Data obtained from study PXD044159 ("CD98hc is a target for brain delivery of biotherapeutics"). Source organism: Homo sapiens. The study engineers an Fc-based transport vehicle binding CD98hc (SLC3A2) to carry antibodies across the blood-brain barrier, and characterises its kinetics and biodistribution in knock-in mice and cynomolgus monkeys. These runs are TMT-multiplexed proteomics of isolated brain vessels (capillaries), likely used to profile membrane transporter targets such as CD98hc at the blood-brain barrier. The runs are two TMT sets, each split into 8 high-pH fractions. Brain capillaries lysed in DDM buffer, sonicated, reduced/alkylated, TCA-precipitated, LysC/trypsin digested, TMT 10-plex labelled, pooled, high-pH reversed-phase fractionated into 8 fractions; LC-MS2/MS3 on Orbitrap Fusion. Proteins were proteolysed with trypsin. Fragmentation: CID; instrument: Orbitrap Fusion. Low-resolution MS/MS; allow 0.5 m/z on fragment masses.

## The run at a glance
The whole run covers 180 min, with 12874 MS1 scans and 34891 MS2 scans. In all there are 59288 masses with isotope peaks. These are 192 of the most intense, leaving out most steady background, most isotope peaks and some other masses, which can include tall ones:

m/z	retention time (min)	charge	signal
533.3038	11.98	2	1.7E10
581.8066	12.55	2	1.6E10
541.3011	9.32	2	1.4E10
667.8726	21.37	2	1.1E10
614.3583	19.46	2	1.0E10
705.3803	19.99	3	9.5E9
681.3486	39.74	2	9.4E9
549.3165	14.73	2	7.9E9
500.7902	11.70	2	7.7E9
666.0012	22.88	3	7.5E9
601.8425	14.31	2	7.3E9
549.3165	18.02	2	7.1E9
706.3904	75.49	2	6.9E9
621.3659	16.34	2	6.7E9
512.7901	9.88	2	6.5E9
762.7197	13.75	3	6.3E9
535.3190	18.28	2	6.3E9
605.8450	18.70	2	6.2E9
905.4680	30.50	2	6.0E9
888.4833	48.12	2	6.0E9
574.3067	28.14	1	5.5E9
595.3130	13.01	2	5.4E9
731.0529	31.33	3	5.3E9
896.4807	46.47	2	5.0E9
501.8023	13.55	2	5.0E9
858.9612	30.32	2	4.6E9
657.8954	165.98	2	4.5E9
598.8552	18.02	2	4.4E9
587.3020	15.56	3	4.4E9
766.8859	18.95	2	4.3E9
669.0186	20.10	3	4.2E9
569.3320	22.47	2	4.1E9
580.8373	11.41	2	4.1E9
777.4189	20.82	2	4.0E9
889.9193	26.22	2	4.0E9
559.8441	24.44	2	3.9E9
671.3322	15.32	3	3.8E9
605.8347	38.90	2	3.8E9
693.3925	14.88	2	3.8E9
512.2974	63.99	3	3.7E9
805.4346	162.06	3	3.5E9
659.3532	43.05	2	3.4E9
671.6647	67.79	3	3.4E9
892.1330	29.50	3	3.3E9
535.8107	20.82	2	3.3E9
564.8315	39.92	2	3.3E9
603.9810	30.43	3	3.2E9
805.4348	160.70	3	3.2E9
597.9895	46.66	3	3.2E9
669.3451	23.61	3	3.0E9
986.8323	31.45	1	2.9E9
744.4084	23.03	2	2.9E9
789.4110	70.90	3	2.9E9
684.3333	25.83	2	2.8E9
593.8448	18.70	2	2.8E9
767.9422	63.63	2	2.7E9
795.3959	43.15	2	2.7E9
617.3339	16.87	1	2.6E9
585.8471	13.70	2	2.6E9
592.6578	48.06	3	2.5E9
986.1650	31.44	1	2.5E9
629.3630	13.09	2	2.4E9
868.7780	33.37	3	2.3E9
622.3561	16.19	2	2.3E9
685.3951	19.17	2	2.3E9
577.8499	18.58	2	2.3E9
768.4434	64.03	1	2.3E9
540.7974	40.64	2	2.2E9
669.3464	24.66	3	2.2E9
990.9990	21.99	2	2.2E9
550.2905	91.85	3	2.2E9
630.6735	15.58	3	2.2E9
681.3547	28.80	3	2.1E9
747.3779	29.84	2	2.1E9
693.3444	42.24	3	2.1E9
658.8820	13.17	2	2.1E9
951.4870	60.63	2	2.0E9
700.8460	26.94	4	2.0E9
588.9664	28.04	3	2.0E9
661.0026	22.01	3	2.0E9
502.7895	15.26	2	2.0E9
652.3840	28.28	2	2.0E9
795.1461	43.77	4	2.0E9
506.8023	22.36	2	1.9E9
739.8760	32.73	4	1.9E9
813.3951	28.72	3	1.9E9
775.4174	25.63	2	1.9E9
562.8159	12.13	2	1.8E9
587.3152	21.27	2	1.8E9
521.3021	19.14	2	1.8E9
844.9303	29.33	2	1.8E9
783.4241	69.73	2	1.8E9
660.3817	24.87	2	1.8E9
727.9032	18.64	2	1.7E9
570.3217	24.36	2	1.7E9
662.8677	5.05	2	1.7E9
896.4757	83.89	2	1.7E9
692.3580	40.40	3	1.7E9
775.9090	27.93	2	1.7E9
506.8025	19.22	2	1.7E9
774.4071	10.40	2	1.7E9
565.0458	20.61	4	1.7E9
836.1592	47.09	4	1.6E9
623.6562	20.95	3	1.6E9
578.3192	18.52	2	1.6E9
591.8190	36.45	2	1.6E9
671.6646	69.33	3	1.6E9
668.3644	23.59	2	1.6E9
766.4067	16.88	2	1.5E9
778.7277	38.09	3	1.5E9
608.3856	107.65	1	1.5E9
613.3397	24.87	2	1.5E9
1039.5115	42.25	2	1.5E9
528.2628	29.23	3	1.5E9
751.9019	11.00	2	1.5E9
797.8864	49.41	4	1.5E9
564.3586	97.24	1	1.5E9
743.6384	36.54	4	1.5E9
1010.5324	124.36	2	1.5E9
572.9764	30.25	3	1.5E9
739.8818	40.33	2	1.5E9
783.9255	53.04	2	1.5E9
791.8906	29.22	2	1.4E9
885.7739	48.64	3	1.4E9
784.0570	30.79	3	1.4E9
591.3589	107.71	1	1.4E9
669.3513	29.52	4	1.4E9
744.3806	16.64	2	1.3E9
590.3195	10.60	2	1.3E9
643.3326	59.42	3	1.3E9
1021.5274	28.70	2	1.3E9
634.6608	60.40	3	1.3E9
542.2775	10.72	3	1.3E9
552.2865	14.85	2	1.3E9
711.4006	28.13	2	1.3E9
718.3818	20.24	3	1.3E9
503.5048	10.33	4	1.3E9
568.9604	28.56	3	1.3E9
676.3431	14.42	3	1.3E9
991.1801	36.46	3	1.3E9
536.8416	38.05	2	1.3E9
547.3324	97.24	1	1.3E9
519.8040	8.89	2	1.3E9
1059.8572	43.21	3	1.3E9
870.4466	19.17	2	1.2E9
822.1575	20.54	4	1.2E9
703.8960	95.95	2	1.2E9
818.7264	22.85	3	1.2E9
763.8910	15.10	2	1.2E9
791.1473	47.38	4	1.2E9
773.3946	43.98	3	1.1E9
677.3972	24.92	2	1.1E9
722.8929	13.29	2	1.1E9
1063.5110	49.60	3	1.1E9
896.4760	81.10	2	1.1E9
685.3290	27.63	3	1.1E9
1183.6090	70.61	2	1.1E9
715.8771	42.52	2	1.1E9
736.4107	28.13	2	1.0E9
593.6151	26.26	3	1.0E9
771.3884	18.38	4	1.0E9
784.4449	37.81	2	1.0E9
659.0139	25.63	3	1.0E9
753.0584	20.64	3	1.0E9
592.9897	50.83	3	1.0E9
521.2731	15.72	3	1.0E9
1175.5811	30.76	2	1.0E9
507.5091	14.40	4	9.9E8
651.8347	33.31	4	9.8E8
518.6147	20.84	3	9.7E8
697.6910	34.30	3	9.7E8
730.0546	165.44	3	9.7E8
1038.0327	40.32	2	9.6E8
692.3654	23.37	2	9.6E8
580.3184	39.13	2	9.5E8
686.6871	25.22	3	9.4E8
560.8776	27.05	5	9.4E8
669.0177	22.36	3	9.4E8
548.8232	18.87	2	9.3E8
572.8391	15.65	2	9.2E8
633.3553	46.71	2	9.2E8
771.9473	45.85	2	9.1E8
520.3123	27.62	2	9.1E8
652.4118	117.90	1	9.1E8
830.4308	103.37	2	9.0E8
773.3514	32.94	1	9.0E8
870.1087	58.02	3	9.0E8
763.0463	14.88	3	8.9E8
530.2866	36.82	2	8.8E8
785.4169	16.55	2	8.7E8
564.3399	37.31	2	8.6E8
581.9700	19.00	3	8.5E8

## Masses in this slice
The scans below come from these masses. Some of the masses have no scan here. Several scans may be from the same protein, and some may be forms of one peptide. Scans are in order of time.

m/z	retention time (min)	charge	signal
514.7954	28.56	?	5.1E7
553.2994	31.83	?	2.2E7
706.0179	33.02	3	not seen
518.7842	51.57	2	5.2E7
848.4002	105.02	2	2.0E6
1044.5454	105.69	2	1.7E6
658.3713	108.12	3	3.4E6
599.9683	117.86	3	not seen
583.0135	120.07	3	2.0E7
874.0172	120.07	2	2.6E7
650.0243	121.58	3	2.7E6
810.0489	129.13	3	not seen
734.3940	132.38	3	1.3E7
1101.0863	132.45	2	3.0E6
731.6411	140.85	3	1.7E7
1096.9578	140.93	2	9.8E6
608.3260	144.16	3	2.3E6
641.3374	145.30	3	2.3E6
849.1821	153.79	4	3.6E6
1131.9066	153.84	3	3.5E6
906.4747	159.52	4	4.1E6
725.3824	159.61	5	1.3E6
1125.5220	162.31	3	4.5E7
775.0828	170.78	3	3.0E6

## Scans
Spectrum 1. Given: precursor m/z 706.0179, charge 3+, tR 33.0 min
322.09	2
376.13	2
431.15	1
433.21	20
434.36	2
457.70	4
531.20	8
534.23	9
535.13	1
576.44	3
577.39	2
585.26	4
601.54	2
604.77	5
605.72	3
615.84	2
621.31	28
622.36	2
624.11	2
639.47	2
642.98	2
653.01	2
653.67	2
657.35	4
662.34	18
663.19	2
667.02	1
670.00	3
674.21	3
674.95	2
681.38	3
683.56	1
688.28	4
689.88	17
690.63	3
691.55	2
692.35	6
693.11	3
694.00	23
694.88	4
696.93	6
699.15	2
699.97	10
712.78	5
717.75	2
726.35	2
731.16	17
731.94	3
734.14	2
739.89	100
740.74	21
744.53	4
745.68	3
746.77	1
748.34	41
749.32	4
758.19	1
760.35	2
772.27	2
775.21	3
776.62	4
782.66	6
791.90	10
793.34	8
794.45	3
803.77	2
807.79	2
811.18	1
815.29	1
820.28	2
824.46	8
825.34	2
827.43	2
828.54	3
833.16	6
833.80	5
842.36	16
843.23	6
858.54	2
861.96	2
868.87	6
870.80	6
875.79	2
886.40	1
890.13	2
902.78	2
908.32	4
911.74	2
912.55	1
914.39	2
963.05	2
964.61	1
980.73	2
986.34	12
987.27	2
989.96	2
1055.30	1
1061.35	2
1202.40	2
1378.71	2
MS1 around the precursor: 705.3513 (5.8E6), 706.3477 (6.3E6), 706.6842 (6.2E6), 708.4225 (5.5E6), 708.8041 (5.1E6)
Fragment matches: 433.21 (y2 +GK[TMT6plex]) | 534.23 (y3 +T) | 621.31 (y4 +S) | 692.35 (y5 +A) | 793.34 (y6 +T) | 908.32 (y7 +D) | 322.09 (b5++) | 457.70 (b8++ +EAA) | 531.20 (b9++ +F) | 604.77 (b10++ +F) | 662.34 (b11++ +D) | 712.78 (b12++ +T) | 748.34 (b13++ +A) | 791.90 (b14++ +S) | 842.36 (b15++ +T) | 870.80 (b16++ +G) | 699.97 (precursor-H2O+++) | 434.36 (y2 isotope) | 535.13 (y3 isotope) | 622.36 (y4 isotope) | 794.45 (y6 isotope)
Ranked matches:
  HRHPDEAAFFDTASTGK[TMT6plex]	99%
From: Fibrinogen alpha chain (FGA, P02671)

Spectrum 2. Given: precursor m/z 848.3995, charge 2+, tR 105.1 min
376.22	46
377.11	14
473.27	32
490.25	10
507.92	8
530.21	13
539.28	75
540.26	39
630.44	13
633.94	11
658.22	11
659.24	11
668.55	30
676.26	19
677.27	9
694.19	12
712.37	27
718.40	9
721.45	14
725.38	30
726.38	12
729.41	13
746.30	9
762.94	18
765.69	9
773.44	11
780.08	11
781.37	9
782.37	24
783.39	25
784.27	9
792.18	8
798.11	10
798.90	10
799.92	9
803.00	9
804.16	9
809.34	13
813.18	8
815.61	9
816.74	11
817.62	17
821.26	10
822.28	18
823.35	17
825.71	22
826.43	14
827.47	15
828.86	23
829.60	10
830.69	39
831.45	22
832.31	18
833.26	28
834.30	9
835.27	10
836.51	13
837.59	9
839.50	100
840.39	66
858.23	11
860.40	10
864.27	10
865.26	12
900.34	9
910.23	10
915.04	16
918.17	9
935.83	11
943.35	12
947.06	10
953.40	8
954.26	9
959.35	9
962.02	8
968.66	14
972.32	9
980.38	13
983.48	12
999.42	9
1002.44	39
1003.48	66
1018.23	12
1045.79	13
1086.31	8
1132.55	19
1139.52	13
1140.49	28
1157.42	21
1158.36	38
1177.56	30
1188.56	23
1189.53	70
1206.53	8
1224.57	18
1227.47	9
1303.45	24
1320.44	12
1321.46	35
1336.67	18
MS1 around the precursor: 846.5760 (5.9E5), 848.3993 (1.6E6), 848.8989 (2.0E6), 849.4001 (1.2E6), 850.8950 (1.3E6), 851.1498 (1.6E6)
Fragment matches: 376.22 (y1 +K[TMT6plex]) | 539.28 (y2 +Y) | 725.38 (y3 +W) | 782.37 (y4 +G) | 1002.44 (y6 +YG) | 1188.56 (y8 +GE) | 694.19 (b7) | 1157.42 (b11) | 1320.44 (b12 +Y) | 377.11 (y1 isotope) | 726.38 (y3 isotope)
Ranked matches:
  DGTSFGEYGGWYK[TMT6plex]	99%
From: Kinesin light chain 1 (KLC1, Q07866)

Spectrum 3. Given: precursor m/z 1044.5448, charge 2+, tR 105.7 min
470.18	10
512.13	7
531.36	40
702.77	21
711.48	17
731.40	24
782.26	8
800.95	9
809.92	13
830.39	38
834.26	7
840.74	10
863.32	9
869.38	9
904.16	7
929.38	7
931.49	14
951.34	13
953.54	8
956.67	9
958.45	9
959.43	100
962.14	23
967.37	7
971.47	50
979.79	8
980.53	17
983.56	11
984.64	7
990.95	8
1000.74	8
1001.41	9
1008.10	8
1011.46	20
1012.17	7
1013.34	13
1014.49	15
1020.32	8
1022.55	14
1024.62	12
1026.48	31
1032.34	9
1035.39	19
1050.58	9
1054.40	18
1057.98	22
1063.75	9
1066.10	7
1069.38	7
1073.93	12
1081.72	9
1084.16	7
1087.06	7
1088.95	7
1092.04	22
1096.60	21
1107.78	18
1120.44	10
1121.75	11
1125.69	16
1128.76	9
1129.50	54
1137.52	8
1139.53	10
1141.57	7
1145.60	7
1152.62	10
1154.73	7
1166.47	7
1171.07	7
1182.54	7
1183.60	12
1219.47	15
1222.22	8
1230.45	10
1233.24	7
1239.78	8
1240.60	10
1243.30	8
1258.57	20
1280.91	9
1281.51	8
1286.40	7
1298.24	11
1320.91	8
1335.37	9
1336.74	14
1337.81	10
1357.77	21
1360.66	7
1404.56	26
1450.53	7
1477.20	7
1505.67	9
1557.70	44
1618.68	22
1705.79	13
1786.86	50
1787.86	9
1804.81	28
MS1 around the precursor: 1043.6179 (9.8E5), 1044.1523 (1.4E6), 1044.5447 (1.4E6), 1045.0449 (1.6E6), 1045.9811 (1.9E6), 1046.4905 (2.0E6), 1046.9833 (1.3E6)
Fragment matches: 470.18 (y4) | 869.38 (y8) | 1032.34 (y9 +Y) | 1129.50 (y10 +P) | 1258.57 (y11 +E) | 1357.77 (y12 +V) | 1557.70 (y14 +TV) | 531.36 (b3 +[TMT6plex]-VSD) | 731.40 (b5 +TV) | 830.39 (b6 +V) | 959.43 (b7 +E) | 1219.47 (b9 +PY) | 1404.56 (b11 +NA) | 1505.67 (b12 +T) | 1618.68 (b13 +L) | 1705.79 (b14 +S) | 1804.81 (b15 +V) | 971.47 (b16++ +H) | 1014.49 (y9-H2O) | 1240.60 (y11-H2O) | 1786.86 (b15-H2O) | 931.49 (a7) | 1035.39 (precursor-H2O++)
Ranked matches:
  [TMT6plex]-VSDTVVEPYNATLSVHQ	99%
From: Tubulin beta chain (TUBB, P07437) (or a close relative)

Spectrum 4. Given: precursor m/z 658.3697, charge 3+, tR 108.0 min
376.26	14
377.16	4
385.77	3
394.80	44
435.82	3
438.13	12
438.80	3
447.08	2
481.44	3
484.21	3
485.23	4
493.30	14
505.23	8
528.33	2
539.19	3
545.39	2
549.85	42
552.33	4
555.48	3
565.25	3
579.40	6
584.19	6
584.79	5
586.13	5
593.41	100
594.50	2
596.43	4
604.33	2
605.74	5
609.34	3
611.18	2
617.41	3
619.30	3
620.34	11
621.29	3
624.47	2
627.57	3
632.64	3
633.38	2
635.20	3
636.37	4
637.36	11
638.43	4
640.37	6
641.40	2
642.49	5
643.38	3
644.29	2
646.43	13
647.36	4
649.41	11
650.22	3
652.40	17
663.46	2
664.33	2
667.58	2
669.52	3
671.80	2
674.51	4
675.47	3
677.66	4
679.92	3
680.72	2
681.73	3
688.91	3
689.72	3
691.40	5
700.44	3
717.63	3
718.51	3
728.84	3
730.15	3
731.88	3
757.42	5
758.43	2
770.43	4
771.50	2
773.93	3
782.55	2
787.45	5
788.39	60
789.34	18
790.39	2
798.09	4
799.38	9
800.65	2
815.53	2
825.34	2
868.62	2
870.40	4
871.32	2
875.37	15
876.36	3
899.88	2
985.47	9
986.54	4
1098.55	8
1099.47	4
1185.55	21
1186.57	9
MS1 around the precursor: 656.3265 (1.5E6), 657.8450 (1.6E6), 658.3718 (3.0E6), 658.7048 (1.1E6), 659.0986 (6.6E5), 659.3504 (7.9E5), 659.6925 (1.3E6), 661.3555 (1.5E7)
Fragment matches: 376.26 (y1 +K[TMT6plex]) | 505.23 (y2 +E) | 620.34 (y3 +D) | 691.40 (y4 +A) | 788.39 (y5 +P) | 394.80 (y5++) | 875.37 (y6 +S) | 438.13 (y6++) | 637.36 (y10++) | 485.23 (b3 +[TMT6plex]-GVV) | 700.44 (b5 +TN) | 757.42 (b6 +G) | 870.40 (b7 +L) | 985.47 (b8 +D) | 493.30 (b8++) | 1098.55 (b9 +L) | 549.85 (b9++) | 1185.55 (b10 +S) | 593.41 (b10++) | 799.38 (b14++) | 652.40 (precursor-H2O+++) | 377.16 (y1 isotope) | 621.29 (y3 isotope) | 758.43 (b6 isotope) | 789.34 (y5 isotope) | 871.32 (b7 isotope) | 876.36 (y6 isotope) | 986.54 (b8 isotope) | 1099.47 (b9 isotope) | 1186.57 (b10 isotope)
Ranked matches:
  [TMT6plex]-GVVTNGLDLSPADEK[TMT6plex]	99%
From: Neurofilament medium polypeptide (NEFM, P07197)

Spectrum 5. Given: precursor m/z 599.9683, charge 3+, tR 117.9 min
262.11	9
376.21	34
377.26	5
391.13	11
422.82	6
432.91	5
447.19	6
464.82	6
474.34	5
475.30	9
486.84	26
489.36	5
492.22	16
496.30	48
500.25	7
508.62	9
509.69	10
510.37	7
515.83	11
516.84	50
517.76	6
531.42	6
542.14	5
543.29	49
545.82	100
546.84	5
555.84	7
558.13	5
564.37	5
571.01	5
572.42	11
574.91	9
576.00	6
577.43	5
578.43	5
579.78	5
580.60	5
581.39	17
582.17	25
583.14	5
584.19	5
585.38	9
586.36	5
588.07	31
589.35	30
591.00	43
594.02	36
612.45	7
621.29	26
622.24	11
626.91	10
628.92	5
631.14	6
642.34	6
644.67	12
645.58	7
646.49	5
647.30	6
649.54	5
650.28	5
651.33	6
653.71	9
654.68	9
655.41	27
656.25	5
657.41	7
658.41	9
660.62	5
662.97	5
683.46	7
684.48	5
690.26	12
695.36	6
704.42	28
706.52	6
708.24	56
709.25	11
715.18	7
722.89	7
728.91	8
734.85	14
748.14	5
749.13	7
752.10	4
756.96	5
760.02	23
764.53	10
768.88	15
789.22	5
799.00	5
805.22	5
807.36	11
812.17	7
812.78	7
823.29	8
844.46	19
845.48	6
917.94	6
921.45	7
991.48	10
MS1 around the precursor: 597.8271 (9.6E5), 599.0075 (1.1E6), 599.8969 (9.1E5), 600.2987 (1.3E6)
Fragment matches: 262.11 (y2 +SR) | 391.13 (y3 +E) | 492.22 (y4 +T) | 621.29 (y5 +E) | 708.24 (y6 +S) | 807.36 (y7 +V) | 658.41 (b4) | 844.46 (b6 +GE) | 991.48 (b7 +F) | 496.30 (b7++) | 545.82 (b8++ +V) | 589.35 (b9++ +S) | 653.71 (b10++ +E) | 704.42 (b11++ +T) | 768.88 (b12++ +E) | 475.30 (y4-NH3) | 690.26 (y6-H2O) | 760.02 (b12-H2O++) | 594.02 (precursor-H2O+++) | 622.24 (y5 isotope) | 709.25 (y6 isotope) | 845.48 (b6 isotope)
Ranked matches:
  [TMT6plex]-SPMLGEFVSETESR	99%
From: Fibrinogen alpha chain (FGA, P02671)

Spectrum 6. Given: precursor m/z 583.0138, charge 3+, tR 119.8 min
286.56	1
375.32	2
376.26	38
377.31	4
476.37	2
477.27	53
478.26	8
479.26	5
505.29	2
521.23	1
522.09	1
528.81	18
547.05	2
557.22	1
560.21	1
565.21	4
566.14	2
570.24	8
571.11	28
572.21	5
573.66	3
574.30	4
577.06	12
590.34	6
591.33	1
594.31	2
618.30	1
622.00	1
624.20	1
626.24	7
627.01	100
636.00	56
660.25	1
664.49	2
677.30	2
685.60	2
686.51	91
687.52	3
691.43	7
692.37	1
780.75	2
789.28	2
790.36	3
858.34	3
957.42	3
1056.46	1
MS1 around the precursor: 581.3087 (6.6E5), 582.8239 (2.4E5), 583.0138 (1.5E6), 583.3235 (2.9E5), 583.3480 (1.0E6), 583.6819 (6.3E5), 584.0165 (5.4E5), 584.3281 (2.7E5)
Fragment matches: 376.26 (y1 +K[TMT6plex]) | 477.27 (y2 +T) | 590.34 (y3 +I) | 691.43 (y4 +T) | 790.36 (y5 +V) | 858.34 (b6) | 957.42 (b7 +V) | 528.81 (b8++ +V) | 636.00 (b10++ +TI) | 686.51 (b11++ +T) | 570.24 (b9-H2O++) | 627.01 (b10-H2O++) | 577.06 (precursor-H2O+++) | 377.31 (y1 isotope) | 478.26 (y2 isotope) | 591.33 (y3 isotope) | 692.37 (y4 isotope)
Ranked matches:
  [TMT6plex]-EEAVAEVVTITK[TMT6plex]	99%
From: Neurofilament medium polypeptide (NEFM, P07197)

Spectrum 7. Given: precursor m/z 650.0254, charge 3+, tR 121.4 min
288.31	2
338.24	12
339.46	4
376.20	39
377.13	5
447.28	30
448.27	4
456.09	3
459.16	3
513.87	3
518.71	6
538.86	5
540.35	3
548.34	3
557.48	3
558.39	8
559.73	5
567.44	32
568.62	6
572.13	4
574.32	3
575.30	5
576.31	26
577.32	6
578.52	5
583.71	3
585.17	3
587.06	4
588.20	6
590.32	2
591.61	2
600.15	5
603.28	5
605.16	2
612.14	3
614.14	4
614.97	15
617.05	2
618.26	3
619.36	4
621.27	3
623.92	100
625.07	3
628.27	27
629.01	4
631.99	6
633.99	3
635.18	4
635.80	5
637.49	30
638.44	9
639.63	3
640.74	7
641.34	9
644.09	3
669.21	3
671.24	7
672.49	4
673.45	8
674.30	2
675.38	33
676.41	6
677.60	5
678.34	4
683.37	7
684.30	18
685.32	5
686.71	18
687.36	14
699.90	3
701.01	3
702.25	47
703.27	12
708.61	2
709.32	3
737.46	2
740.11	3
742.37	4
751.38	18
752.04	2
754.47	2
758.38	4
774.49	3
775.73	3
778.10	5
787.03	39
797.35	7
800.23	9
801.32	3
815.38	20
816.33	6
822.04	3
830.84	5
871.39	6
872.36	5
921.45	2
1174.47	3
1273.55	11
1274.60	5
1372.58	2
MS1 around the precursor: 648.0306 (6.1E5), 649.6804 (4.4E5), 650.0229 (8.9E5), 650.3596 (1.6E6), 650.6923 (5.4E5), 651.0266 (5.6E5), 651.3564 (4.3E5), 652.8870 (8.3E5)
Fragment matches: 376.20 (y1 +K[TMT6plex]) | 447.28 (y2 +A) | 576.31 (y3 +E) | 675.38 (y4 +V) | 338.24 (y4++) | 774.49 (y5 +V) | 538.86 (y8++ +SNT) | 567.44 (y9++ +G) | 623.92 (y10++ +I) | 673.45 (y11++ +V) | 603.28 (b6) | 702.25 (b7 +V) | 815.38 (b8 +I) | 1174.47 (b12) | 1273.55 (b13 +V) | 637.49 (b13++) | 1372.58 (b14 +V) | 686.71 (b14++) | 751.38 (b15++ +E) | 787.03 (b16++ +A) | 614.97 (y10-H2O++) | 585.17 (b6-H2O) | 684.30 (b7-H2O) | 797.35 (b8-H2O) | 628.27 (b13-H2O++) | 558.39 (y9-H2O++ or y3-H2O) | 377.13 (y1 isotope) | 448.27 (y2 isotope) | 577.32 (y3 isotope) | 676.41 (y4 isotope) | 685.32 (b7-H2O isotope) | 703.27 (b7 isotope) | 816.33 (b8 isotope) | 1274.60 (b13 isotope)
Ranked matches:
  ESAPFAVIGSNTVVEAK[TMT6plex]	99%
From: Septin-5 (SEPTIN5, Q99719)

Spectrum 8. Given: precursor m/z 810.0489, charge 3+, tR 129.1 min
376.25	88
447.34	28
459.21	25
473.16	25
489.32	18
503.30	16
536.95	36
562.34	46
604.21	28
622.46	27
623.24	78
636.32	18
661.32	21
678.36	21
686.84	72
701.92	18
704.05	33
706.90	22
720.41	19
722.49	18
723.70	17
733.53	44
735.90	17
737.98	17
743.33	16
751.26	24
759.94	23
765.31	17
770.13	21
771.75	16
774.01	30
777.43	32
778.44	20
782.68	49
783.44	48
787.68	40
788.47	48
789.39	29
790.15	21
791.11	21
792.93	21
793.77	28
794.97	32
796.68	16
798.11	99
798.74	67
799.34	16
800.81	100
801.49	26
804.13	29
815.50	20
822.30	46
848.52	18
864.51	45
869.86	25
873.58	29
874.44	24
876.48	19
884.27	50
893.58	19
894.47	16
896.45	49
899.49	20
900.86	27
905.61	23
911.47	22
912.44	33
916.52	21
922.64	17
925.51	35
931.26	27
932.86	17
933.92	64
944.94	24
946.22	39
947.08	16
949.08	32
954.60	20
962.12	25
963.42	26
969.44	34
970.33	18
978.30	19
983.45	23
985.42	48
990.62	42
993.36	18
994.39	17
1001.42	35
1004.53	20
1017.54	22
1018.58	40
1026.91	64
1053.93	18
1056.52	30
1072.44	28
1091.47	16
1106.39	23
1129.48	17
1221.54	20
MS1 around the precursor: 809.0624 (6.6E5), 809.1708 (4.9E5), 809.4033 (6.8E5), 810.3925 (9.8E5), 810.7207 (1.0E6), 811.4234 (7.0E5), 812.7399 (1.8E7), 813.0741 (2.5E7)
Fragment matches: 459.21 (y3 +HFR) | 751.26 (y5 +EY) | 822.30 (y6 +A) | 985.42 (y7 +Y) | 1056.52 (y8 +A) | 815.50 (b5) | 1001.42 (b6 +W) | 1072.44 (b7 +A) | 1129.48 (b8 +G) | 686.84 (b10++ +NE) | 722.49 (b11++ +A) | 1053.93 (b16++) | 604.21 (y4-H2O) | 983.45 (b6-H2O) | 794.97 (b12-H2O++) | 622.46 (b9++ or y4)
Ranked matches:
  [TMT6plex]-VELEDWAGNEAYAEYHFR	99%
From: Fibrinogen alpha chain (FGA, P02671)

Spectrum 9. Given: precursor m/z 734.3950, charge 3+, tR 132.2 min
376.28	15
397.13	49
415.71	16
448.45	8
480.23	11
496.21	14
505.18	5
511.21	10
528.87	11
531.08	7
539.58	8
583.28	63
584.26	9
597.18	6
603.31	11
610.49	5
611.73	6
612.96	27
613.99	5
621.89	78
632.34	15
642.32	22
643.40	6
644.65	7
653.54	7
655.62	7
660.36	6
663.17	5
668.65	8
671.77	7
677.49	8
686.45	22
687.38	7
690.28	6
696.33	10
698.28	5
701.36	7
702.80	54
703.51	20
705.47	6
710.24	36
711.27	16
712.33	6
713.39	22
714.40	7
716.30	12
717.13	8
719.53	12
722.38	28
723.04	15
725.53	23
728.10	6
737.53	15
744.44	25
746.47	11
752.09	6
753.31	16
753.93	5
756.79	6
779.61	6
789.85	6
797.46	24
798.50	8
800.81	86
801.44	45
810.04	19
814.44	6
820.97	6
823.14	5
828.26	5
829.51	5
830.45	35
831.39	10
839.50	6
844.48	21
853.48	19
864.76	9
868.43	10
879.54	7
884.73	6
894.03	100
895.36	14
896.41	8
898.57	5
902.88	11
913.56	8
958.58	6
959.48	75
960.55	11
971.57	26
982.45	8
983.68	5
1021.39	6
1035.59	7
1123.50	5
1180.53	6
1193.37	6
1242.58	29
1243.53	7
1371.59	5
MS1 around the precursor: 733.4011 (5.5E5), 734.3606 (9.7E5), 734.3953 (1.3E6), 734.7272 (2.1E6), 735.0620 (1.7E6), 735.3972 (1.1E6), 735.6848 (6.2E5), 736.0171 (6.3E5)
Relative to scan 3, the neutral mass is about 113.09 Da heavier. Shared peaks include scan 3's b6, b7 and b16++. Moved by the same mass: scan 3's y4 to 583.28 (y5 here), y8 to 982.45 (y9 here), y10 to 1242.58 (y11 here), y11 to 1371.59 (y12 here).
Fragment matches: 397.13 (y3 +HQL) | 496.21 (y4 +V) | 583.28 (y5 +S) | 696.33 (y6 +L) | 797.46 (y7 +T) | 868.43 (y8 +A) | 982.45 (y9 +N) | 1242.58 (y11 +PY) | 621.89 (y11++) | 1371.59 (y12 +E) | 686.45 (y12++) | 632.34 (b4) | 830.45 (b6 +VV) | 959.48 (b7 +E) | 528.87 (b8++ +P) | 702.80 (b11++ +YNA) | 753.31 (b12++ +T) | 810.04 (b13++ +L) | 853.48 (b14++ +S) | 902.88 (b15++ +V) | 971.57 (b16++ +H) | 1035.59 (b17++ +Q) | 612.96 (y11-H2O++) | 677.49 (y12-H2O++) | 713.39 (b5-H2O) | 744.44 (b12-H2O++) | 800.81 (b13-H2O++) | 844.48 (b14-H2O++) | 584.26 (y5 isotope) | 714.40 (b5-H2O isotope) | 798.50 (y7 isotope) | 831.39 (b6 isotope) | 960.55 (b7 isotope) | 1243.53 (y11 isotope)
Ranked matches:
  [TMT6plex]-VSDTVVEPYNATLSVHQL	99%
From: Tubulin beta chain (TUBB, P07437) (or a close relative)

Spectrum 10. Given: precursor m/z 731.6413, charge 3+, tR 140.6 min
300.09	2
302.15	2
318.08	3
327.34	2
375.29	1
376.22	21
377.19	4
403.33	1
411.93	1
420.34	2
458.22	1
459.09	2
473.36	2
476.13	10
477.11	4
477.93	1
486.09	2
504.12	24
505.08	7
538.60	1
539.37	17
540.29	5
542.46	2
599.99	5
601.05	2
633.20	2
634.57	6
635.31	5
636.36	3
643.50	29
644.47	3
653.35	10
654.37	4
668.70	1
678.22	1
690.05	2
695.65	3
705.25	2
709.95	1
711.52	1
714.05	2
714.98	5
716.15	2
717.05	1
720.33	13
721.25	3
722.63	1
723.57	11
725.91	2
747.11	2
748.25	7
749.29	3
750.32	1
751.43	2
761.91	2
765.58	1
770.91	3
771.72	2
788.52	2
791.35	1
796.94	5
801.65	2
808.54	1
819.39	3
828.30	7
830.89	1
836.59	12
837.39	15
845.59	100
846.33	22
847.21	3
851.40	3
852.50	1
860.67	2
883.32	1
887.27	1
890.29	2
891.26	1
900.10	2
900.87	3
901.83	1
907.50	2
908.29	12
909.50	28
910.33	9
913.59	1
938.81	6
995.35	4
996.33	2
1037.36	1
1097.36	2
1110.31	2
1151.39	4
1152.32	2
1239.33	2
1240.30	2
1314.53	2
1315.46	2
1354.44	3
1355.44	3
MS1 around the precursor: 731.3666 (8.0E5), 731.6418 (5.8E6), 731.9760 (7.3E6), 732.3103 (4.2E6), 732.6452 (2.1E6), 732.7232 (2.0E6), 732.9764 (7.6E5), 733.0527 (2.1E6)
Fragment matches: 376.22 (y1 +K[TMT6plex]) | 539.37 (y2 +Y) | 653.35 (y3 +N) | 420.34 (y4++ +W) | 599.99 (y7++ +DED) | 643.50 (y8++ +S) | 723.57 (y9++ +C[Carbamidomethyl]) | 796.94 (y10++ +F) | 845.59 (y11++ +P) | 318.08 (b3 +DSD) | 504.12 (b4 +W) | 748.25 (b6 +PF) | 908.29 (b7 +C[Carbamidomethyl]) | 995.35 (b8 +S) | 1354.44 (b11 +DED) | 770.91 (b12++ +W) | 909.50 (b14++ +NY) | 635.31 (y3-H2O) | 836.59 (y11-H2O++) | 300.09 (b3-H2O) | 486.09 (b4-H2O) | 476.13 (a4) | 720.33 (a6) | 377.19 (y1 isotope) | 505.08 (b4 isotope) | 540.29 (y2 isotope) | 654.37 (y3 isotope) | 749.29 (b6 isotope) | 996.33 (b8 isotope) | 1355.44 (b11 isotope)
Ranked matches:
  DSDWPFC[Carbamidomethyl]SDEDWNYK[TMT6plex]	99%
From: Fibrinogen alpha chain (FGA, P02671)

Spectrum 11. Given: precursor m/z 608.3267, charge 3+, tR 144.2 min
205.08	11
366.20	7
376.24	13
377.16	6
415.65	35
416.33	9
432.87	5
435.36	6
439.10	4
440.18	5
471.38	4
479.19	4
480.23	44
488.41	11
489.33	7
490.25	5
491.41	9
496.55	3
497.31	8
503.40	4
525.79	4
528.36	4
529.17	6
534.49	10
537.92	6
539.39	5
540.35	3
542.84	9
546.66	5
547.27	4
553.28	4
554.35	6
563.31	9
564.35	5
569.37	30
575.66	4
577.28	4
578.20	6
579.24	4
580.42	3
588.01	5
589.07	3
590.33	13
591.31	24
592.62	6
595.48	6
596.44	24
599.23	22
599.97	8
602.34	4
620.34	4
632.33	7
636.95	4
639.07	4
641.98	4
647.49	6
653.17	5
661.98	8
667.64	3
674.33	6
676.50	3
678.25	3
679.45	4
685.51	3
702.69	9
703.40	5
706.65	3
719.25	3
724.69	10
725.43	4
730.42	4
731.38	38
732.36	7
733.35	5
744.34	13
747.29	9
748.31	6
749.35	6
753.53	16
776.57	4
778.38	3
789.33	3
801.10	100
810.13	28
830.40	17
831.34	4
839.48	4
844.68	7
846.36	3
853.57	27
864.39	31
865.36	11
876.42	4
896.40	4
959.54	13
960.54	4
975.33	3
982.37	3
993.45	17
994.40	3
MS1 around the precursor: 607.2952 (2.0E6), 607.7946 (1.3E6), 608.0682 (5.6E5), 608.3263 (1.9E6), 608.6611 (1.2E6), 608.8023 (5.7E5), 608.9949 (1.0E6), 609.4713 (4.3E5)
Compared with scan 3, this peptide measures about 265.12 Da lighter. The peaks in common include that scan's b5, b6 and b7. Shifted by that mass: scan 3's y4 to 205.08 (y2 here), y10 to 864.39 (y8 here), y11 to 993.45 (y9 here).
Fragment matches: 205.08 (y2 +SV) | 864.39 (y8) | 993.45 (y9 +E) | 416.33 (b2 +[TMT6plex]-VS) | 632.33 (b4 +DT) | 731.38 (b5 +V) | 830.40 (b6 +V) | 415.65 (b6++) | 959.54 (b7 +E) | 480.23 (b7++) | 702.69 (b11++) | 753.53 (b12++ +T) | 810.13 (b13++ +L) | 853.57 (b14++ +S) | 744.34 (b12-H2O++) | 801.10 (b13-H2O++) | 732.36 (b5 isotope) | 831.34 (b6 isotope) | 865.36 (y8 isotope) | 960.54 (b7 isotope) | 994.40 (y9 isotope)
Ranked matches:
  [TMT6plex]-VSDTVVEPYNATLSV	90%
From: Tubulin beta chain (TUBB, P07437) (or a close relative)

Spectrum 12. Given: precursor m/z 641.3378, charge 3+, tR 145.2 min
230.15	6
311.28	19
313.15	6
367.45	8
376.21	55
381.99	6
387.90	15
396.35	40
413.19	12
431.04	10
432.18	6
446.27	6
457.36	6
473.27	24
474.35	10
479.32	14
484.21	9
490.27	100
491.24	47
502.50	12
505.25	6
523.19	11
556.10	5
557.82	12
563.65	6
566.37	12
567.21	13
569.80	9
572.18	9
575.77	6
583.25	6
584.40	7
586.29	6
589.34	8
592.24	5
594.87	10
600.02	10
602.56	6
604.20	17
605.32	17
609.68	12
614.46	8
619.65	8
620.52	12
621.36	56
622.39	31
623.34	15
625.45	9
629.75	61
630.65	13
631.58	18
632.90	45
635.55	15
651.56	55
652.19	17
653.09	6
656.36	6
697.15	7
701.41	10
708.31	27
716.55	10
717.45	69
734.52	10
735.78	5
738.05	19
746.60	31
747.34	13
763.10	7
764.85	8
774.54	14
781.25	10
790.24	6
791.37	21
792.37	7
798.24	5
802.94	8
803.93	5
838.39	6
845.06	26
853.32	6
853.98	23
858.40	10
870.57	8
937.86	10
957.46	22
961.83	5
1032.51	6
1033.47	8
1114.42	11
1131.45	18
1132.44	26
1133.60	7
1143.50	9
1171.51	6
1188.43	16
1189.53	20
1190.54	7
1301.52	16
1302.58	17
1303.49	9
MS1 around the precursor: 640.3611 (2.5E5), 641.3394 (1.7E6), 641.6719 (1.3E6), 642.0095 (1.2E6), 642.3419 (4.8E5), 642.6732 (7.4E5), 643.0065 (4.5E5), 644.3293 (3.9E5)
Fragment matches: 376.21 (y1 +K[TMT6plex]) | 490.27 (y2 +N) | 621.36 (y3 +M) | 311.28 (y3++) | 734.52 (y4 +L) | 791.37 (y5 +G) | 502.50 (y7++ +LV) | 631.58 (y9++ +EE) | 746.60 (y11++ +TE) | 802.94 (y12++ +I) | 853.32 (y13++ +T) | 431.04 (b4) | 790.24 (b7 +TEE) | 1032.51 (b9 +EL) | 1131.45 (b10 +V) | 566.37 (b10++) | 1188.43 (b11 +G) | 594.87 (b11++) | 1301.52 (b12 +L) | 651.56 (b12++) | 473.27 (y2-NH3) | 413.19 (b4-H2O) | 764.85 (b14-H2O++) | 635.55 (precursor-H2O+++) | 474.35 (y2-NH3 isotope) | 622.39 (y3 isotope) | 792.37 (y5 isotope)
Ranked matches:
  SETITEEELVGLMNK[TMT6plex]	99%
From: Carbonyl reductase [NADPH] 1 (CBR1, P16152)

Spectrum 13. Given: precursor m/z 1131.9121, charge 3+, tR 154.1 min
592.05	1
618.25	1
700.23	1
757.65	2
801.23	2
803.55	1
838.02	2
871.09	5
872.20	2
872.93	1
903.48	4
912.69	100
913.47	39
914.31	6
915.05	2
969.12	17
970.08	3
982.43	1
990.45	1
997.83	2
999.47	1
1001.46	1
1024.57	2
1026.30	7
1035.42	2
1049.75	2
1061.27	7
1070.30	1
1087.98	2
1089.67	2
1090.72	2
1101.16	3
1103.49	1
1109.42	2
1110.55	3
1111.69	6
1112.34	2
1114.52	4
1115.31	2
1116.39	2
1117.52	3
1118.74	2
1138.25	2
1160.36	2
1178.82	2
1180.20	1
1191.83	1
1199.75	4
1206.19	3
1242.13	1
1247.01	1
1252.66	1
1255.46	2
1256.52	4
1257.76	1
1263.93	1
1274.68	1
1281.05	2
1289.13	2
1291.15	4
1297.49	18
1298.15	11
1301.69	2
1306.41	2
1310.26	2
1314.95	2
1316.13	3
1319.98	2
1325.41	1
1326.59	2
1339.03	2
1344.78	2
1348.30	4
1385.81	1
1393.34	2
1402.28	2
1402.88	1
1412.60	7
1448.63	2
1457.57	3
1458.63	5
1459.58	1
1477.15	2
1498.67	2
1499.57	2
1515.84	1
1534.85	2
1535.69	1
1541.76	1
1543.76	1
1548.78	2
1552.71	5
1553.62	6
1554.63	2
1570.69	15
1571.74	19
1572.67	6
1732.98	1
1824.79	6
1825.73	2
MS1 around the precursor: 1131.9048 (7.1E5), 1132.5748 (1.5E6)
Fragment matches: 912.69 (y15++) | 969.12 (y16++ +L) | 1061.27 (y18++ +AL) | 1297.49 (y22++) | 801.23 (b8) | 1344.78 (b13) | 1457.57 (b14 +L) | 1570.69 (b15 +L) | 903.48 (y15-H2O++) | 1552.71 (b15-H2O)
Ranked matches:
  SPEEGAETPVYLALLPPDAEGPHGQFVSEK[TMT6plex]	90%
From: Carbonyl reductase [NADPH] 1 (CBR1, P16152)

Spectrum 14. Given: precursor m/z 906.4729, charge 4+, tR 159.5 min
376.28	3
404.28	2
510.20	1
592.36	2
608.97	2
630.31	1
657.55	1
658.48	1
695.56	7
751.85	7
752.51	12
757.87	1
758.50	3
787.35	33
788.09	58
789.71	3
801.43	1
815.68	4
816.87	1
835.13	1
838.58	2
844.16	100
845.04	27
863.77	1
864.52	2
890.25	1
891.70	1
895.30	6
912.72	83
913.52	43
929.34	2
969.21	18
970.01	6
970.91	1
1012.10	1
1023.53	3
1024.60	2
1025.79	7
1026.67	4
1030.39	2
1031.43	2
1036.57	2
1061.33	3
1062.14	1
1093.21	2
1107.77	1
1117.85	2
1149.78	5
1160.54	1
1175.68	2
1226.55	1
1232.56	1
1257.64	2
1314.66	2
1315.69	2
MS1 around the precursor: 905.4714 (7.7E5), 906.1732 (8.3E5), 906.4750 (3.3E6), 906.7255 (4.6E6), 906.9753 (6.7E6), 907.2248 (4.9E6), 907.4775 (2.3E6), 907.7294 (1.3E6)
Relative to scan 13, this peptide measures about 229.15 Da heavier. Shared peaks include that scan's y15++, y16++ and y18++. Moved by the same mass: that scan's b8 to 1030.39.
Fragment matches: 376.28 (y1 +K[TMT6plex]) | 592.36 (y3 +SE) | 838.58 (y5 +FV) | 1023.53 (y7 +GQ) | 1314.66 (y10 +GPH) | 912.72 (y15++) | 969.21 (y16++ +L) | 1025.79 (y17++ +L) | 1061.33 (y18++ +A) | 1030.39 (b8) | 751.85 (b12++) | 787.35 (b13++ +A) | 844.16 (b14++ +L) | 1024.60 (y7 isotope) | 1031.43 (b8 isotope) | 1315.69 (y10 isotope)
Ranked matches:
  [TMT6plex]-SPEEGAETPVYLALLPPDAEGPHGQFVSEK[TMT6plex]	99%
From: Carbonyl reductase [NADPH] 1 (CBR1, P16152)

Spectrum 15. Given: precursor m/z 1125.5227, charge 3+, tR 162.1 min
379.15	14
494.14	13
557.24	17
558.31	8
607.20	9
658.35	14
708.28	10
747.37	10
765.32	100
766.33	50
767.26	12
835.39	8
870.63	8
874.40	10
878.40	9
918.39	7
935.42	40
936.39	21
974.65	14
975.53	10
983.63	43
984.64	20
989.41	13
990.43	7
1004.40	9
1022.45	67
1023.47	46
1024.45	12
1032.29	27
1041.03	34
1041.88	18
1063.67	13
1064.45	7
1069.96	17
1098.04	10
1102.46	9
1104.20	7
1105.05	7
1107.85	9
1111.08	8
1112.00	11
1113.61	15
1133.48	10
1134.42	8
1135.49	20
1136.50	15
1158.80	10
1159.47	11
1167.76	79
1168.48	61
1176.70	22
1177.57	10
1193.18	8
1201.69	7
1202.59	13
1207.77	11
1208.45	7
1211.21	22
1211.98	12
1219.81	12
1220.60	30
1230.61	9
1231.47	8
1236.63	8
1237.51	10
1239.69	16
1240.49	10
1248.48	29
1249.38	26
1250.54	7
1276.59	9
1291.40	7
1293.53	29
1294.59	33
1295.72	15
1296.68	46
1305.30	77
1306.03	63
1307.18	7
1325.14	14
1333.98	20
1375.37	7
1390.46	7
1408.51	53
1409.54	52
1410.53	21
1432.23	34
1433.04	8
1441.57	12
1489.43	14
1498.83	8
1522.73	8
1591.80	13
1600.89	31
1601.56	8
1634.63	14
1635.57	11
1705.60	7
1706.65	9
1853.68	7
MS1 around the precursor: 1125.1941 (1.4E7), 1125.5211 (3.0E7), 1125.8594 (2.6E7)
Fragment matches: 379.15 (y3 +GFR) | 494.14 (y4 +D) | 607.20 (y5 +L) | 708.28 (y6 +T) | 765.32 (y7 +G) | 878.40 (y8 +I) | 935.42 (y9 +G) | 1022.45 (y10 +S) | 1135.49 (y11 +L) | 1236.63 (y12 +T) | 1293.53 (y13 +G) | 835.39 (y16++ +M[Oxidation]DL) | 870.63 (y17++ +A) | 983.63 (y19++ +PE) | 1063.67 (y20++ +C[Carbamidomethyl]) | 1193.18 (y23++ +GSD) | 557.24 (b3 +[TMT6plex]-EVV) | 658.35 (b4 +T) | 874.40 (b6 +SE) | 989.41 (b7 +D) | 1133.48 (b9 +GS) | 1408.51 (b11 +DC[Carbamidomethyl]) | 1634.63 (b13 +PE) | 1705.60 (b14 +A) | 1041.03 (b17++ +M[Oxidation]DL) | 1176.70 (b20++ +GTL) | 1305.30 (b23++ +SGI) | 1004.40 (y10-H2O) | 1276.59 (y13-NH3) | 1306.03 (y25-H2O++) | 1390.46 (b11-H2O) | 1111.08 (b19-H2O++) | 1167.76 (b20-H2O++) | 1239.69 (b22-H2O++) | 1248.48 (b10 or b22++) | 558.31 (b3 isotope) | 766.33 (y7 isotope) | 936.39 (y9 isotope) | 990.43 (b7 isotope) | 1023.47 (y10 isotope) | 1134.42 (b9 isotope) | 1136.50 (y11 isotope) | 1409.54 (b11 isotope) | 1635.57 (b13 isotope) | 1706.65 (b14 isotope)
Ranked matches:
  [TMT6plex]-EVVTSEDGSDC[Carbamidomethyl]PEAM[Oxidation]DLGTLSGIGTLDGFR as its M+1 isotope	25%
From: Fibrinogen alpha chain (FGA, P02671), if the peptide is right

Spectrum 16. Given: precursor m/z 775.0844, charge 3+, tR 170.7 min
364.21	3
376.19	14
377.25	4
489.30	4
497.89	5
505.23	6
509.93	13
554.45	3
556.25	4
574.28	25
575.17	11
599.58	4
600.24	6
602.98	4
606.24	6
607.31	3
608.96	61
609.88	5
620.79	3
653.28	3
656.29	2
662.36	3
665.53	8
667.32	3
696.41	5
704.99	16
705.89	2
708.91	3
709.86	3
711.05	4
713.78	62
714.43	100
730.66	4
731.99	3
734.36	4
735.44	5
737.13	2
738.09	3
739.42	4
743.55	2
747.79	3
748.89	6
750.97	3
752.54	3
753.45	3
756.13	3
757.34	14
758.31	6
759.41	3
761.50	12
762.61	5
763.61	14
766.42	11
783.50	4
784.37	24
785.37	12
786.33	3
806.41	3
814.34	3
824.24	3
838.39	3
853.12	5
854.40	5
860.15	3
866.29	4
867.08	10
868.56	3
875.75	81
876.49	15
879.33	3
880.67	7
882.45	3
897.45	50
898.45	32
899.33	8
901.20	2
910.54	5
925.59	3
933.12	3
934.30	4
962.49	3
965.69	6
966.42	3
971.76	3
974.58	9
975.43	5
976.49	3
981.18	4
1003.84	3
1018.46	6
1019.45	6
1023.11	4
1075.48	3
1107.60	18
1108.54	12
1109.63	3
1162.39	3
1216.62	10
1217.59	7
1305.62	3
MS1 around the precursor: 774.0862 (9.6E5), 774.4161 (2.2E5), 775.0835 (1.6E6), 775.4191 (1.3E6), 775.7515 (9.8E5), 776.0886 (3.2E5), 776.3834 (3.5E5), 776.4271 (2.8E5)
Fragment matches: 376.19 (y1 +K[TMT6plex]) | 505.23 (y2 +E) | 735.44 (y4 +ET) | 806.41 (y5 +A) | 1018.46 (y7 +PD) | 509.93 (y7++) | 1216.62 (y9 +PT) | 608.96 (y9++) | 713.78 (y11++ +PL) | 875.75 (y14++ +PIL) | 574.28 (b5) | 784.37 (b7 +PI) | 897.45 (b8 +L) | 1107.60 (b10 +PL) | 1305.62 (b12 +PT) | 974.58 (b18++) | 704.99 (y11-H2O++) | 761.50 (y12-H2O++) | 556.25 (b5-H2O) | 766.42 (b7-H2O) | 377.25 (y1 isotope) | 575.17 (b5 isotope) | 785.37 (b7 isotope) | 898.45 (b8 isotope) | 1108.54 (b10 isotope) | 1217.59 (y9 isotope)
Ranked matches:
  M[Oxidation]ESPIPILPLPTPDAETEK[TMT6plex]	85%
  MESP[Oxidation]IPILPLPTPDAETEK[TMT6plex]	15%
From: Septin-5 (SEPTIN5, Q99719)

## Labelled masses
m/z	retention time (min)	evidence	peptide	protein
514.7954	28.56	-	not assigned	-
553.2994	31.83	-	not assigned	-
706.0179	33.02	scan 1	HRHPDEAAFFDTASTGK[TMT6plex]	FGA
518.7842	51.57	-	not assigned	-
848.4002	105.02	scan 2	DGTSFGEYGGWYK[TMT6plex]	KLC1
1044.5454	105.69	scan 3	[TMT6plex]-VSDTVVEPYNATLSVHQ	TUBB (or a close relative)
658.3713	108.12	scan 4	[TMT6plex]-GVVTNGLDLSPADEK[TMT6plex]	NEFM
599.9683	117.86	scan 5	[TMT6plex]-SPMLGEFVSETESR	FGA
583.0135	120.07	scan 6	[TMT6plex]-EEAVAEVVTITK[TMT6plex]	NEFM
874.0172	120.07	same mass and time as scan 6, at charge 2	[TMT6plex]-EEAVAEVVTITK[TMT6plex]	NEFM
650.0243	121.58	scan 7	ESAPFAVIGSNTVVEAK[TMT6plex]	SEPTIN5
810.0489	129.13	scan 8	[TMT6plex]-VELEDWAGNEAYAEYHFR	FGA
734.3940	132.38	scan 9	[TMT6plex]-VSDTVVEPYNATLSVHQL	TUBB (or a close relative)
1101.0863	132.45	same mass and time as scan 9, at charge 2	[TMT6plex]-VSDTVVEPYNATLSVHQL	TUBB (or a close relative)
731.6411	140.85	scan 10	DSDWPFC[Carbamidomethyl]SDEDWNYK[TMT6plex]	FGA
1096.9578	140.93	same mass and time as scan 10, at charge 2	DSDWPFC[Carbamidomethyl]SDEDWNYK[TMT6plex]	FGA
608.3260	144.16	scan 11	[TMT6plex]-VSDTVVEPYNATLSV	TUBB (or a close relative)
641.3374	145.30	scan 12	SETITEEELVGLMNK[TMT6plex]	CBR1
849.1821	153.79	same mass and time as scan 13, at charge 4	SPEEGAETPVYLALLPPDAEGPHGQFVSEK[TMT6plex]	CBR1
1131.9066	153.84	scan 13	SPEEGAETPVYLALLPPDAEGPHGQFVSEK[TMT6plex]	CBR1
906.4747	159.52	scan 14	[TMT6plex]-SPEEGAETPVYLALLPPDAEGPHGQFVSEK[TMT6plex]	CBR1
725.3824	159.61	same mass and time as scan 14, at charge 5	[TMT6plex]-SPEEGAETPVYLALLPPDAEGPHGQFVSEK[TMT6plex]	CBR1
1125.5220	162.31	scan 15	[TMT6plex]-EVVTSEDGSDC[Carbamidomethyl]PEAM[Oxidation]DLGTLSGIGTLDGFR as its M+1 isotope (only a guess)	FGA, if the peptide is right
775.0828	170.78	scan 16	M[Oxidation]ESPIPILPLPTPDAETEK[TMT6plex] (site uncertain)	SEPTIN5

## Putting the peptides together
- Scans 1, 5, 8 and 10: 4 peptides of Fibrinogen alpha chain (FGA, P02671). These scans cover residues 49-63, 511-527, 534-547 and 726-743 of its 866 residues. Scan 15 may belong here too.
- Scans 3, 9 and 11: 3 peptides of Tubulin beta chain (TUBB, P07437). These scans cover residues 175-192 of its 444 residues. Each could also come from a close relative.
- Scans 4 and 6: 2 peptides of Neurofilament medium polypeptide (NEFM, P07197). These scans cover residues 740-751 and 828-842 of its 916 residues.
- Scans 7 and 16: 2 peptides of Septin-5 (SEPTIN5, Q99719). These scans cover residues 240-256 and 325-343 of its 369 residues.
- Scans 12, 13 and 14: 2 peptides of Carbonyl reductase [NADPH] 1 (CBR1, P16152). These scans cover residues 160-174 and 243-272 of its 277 residues.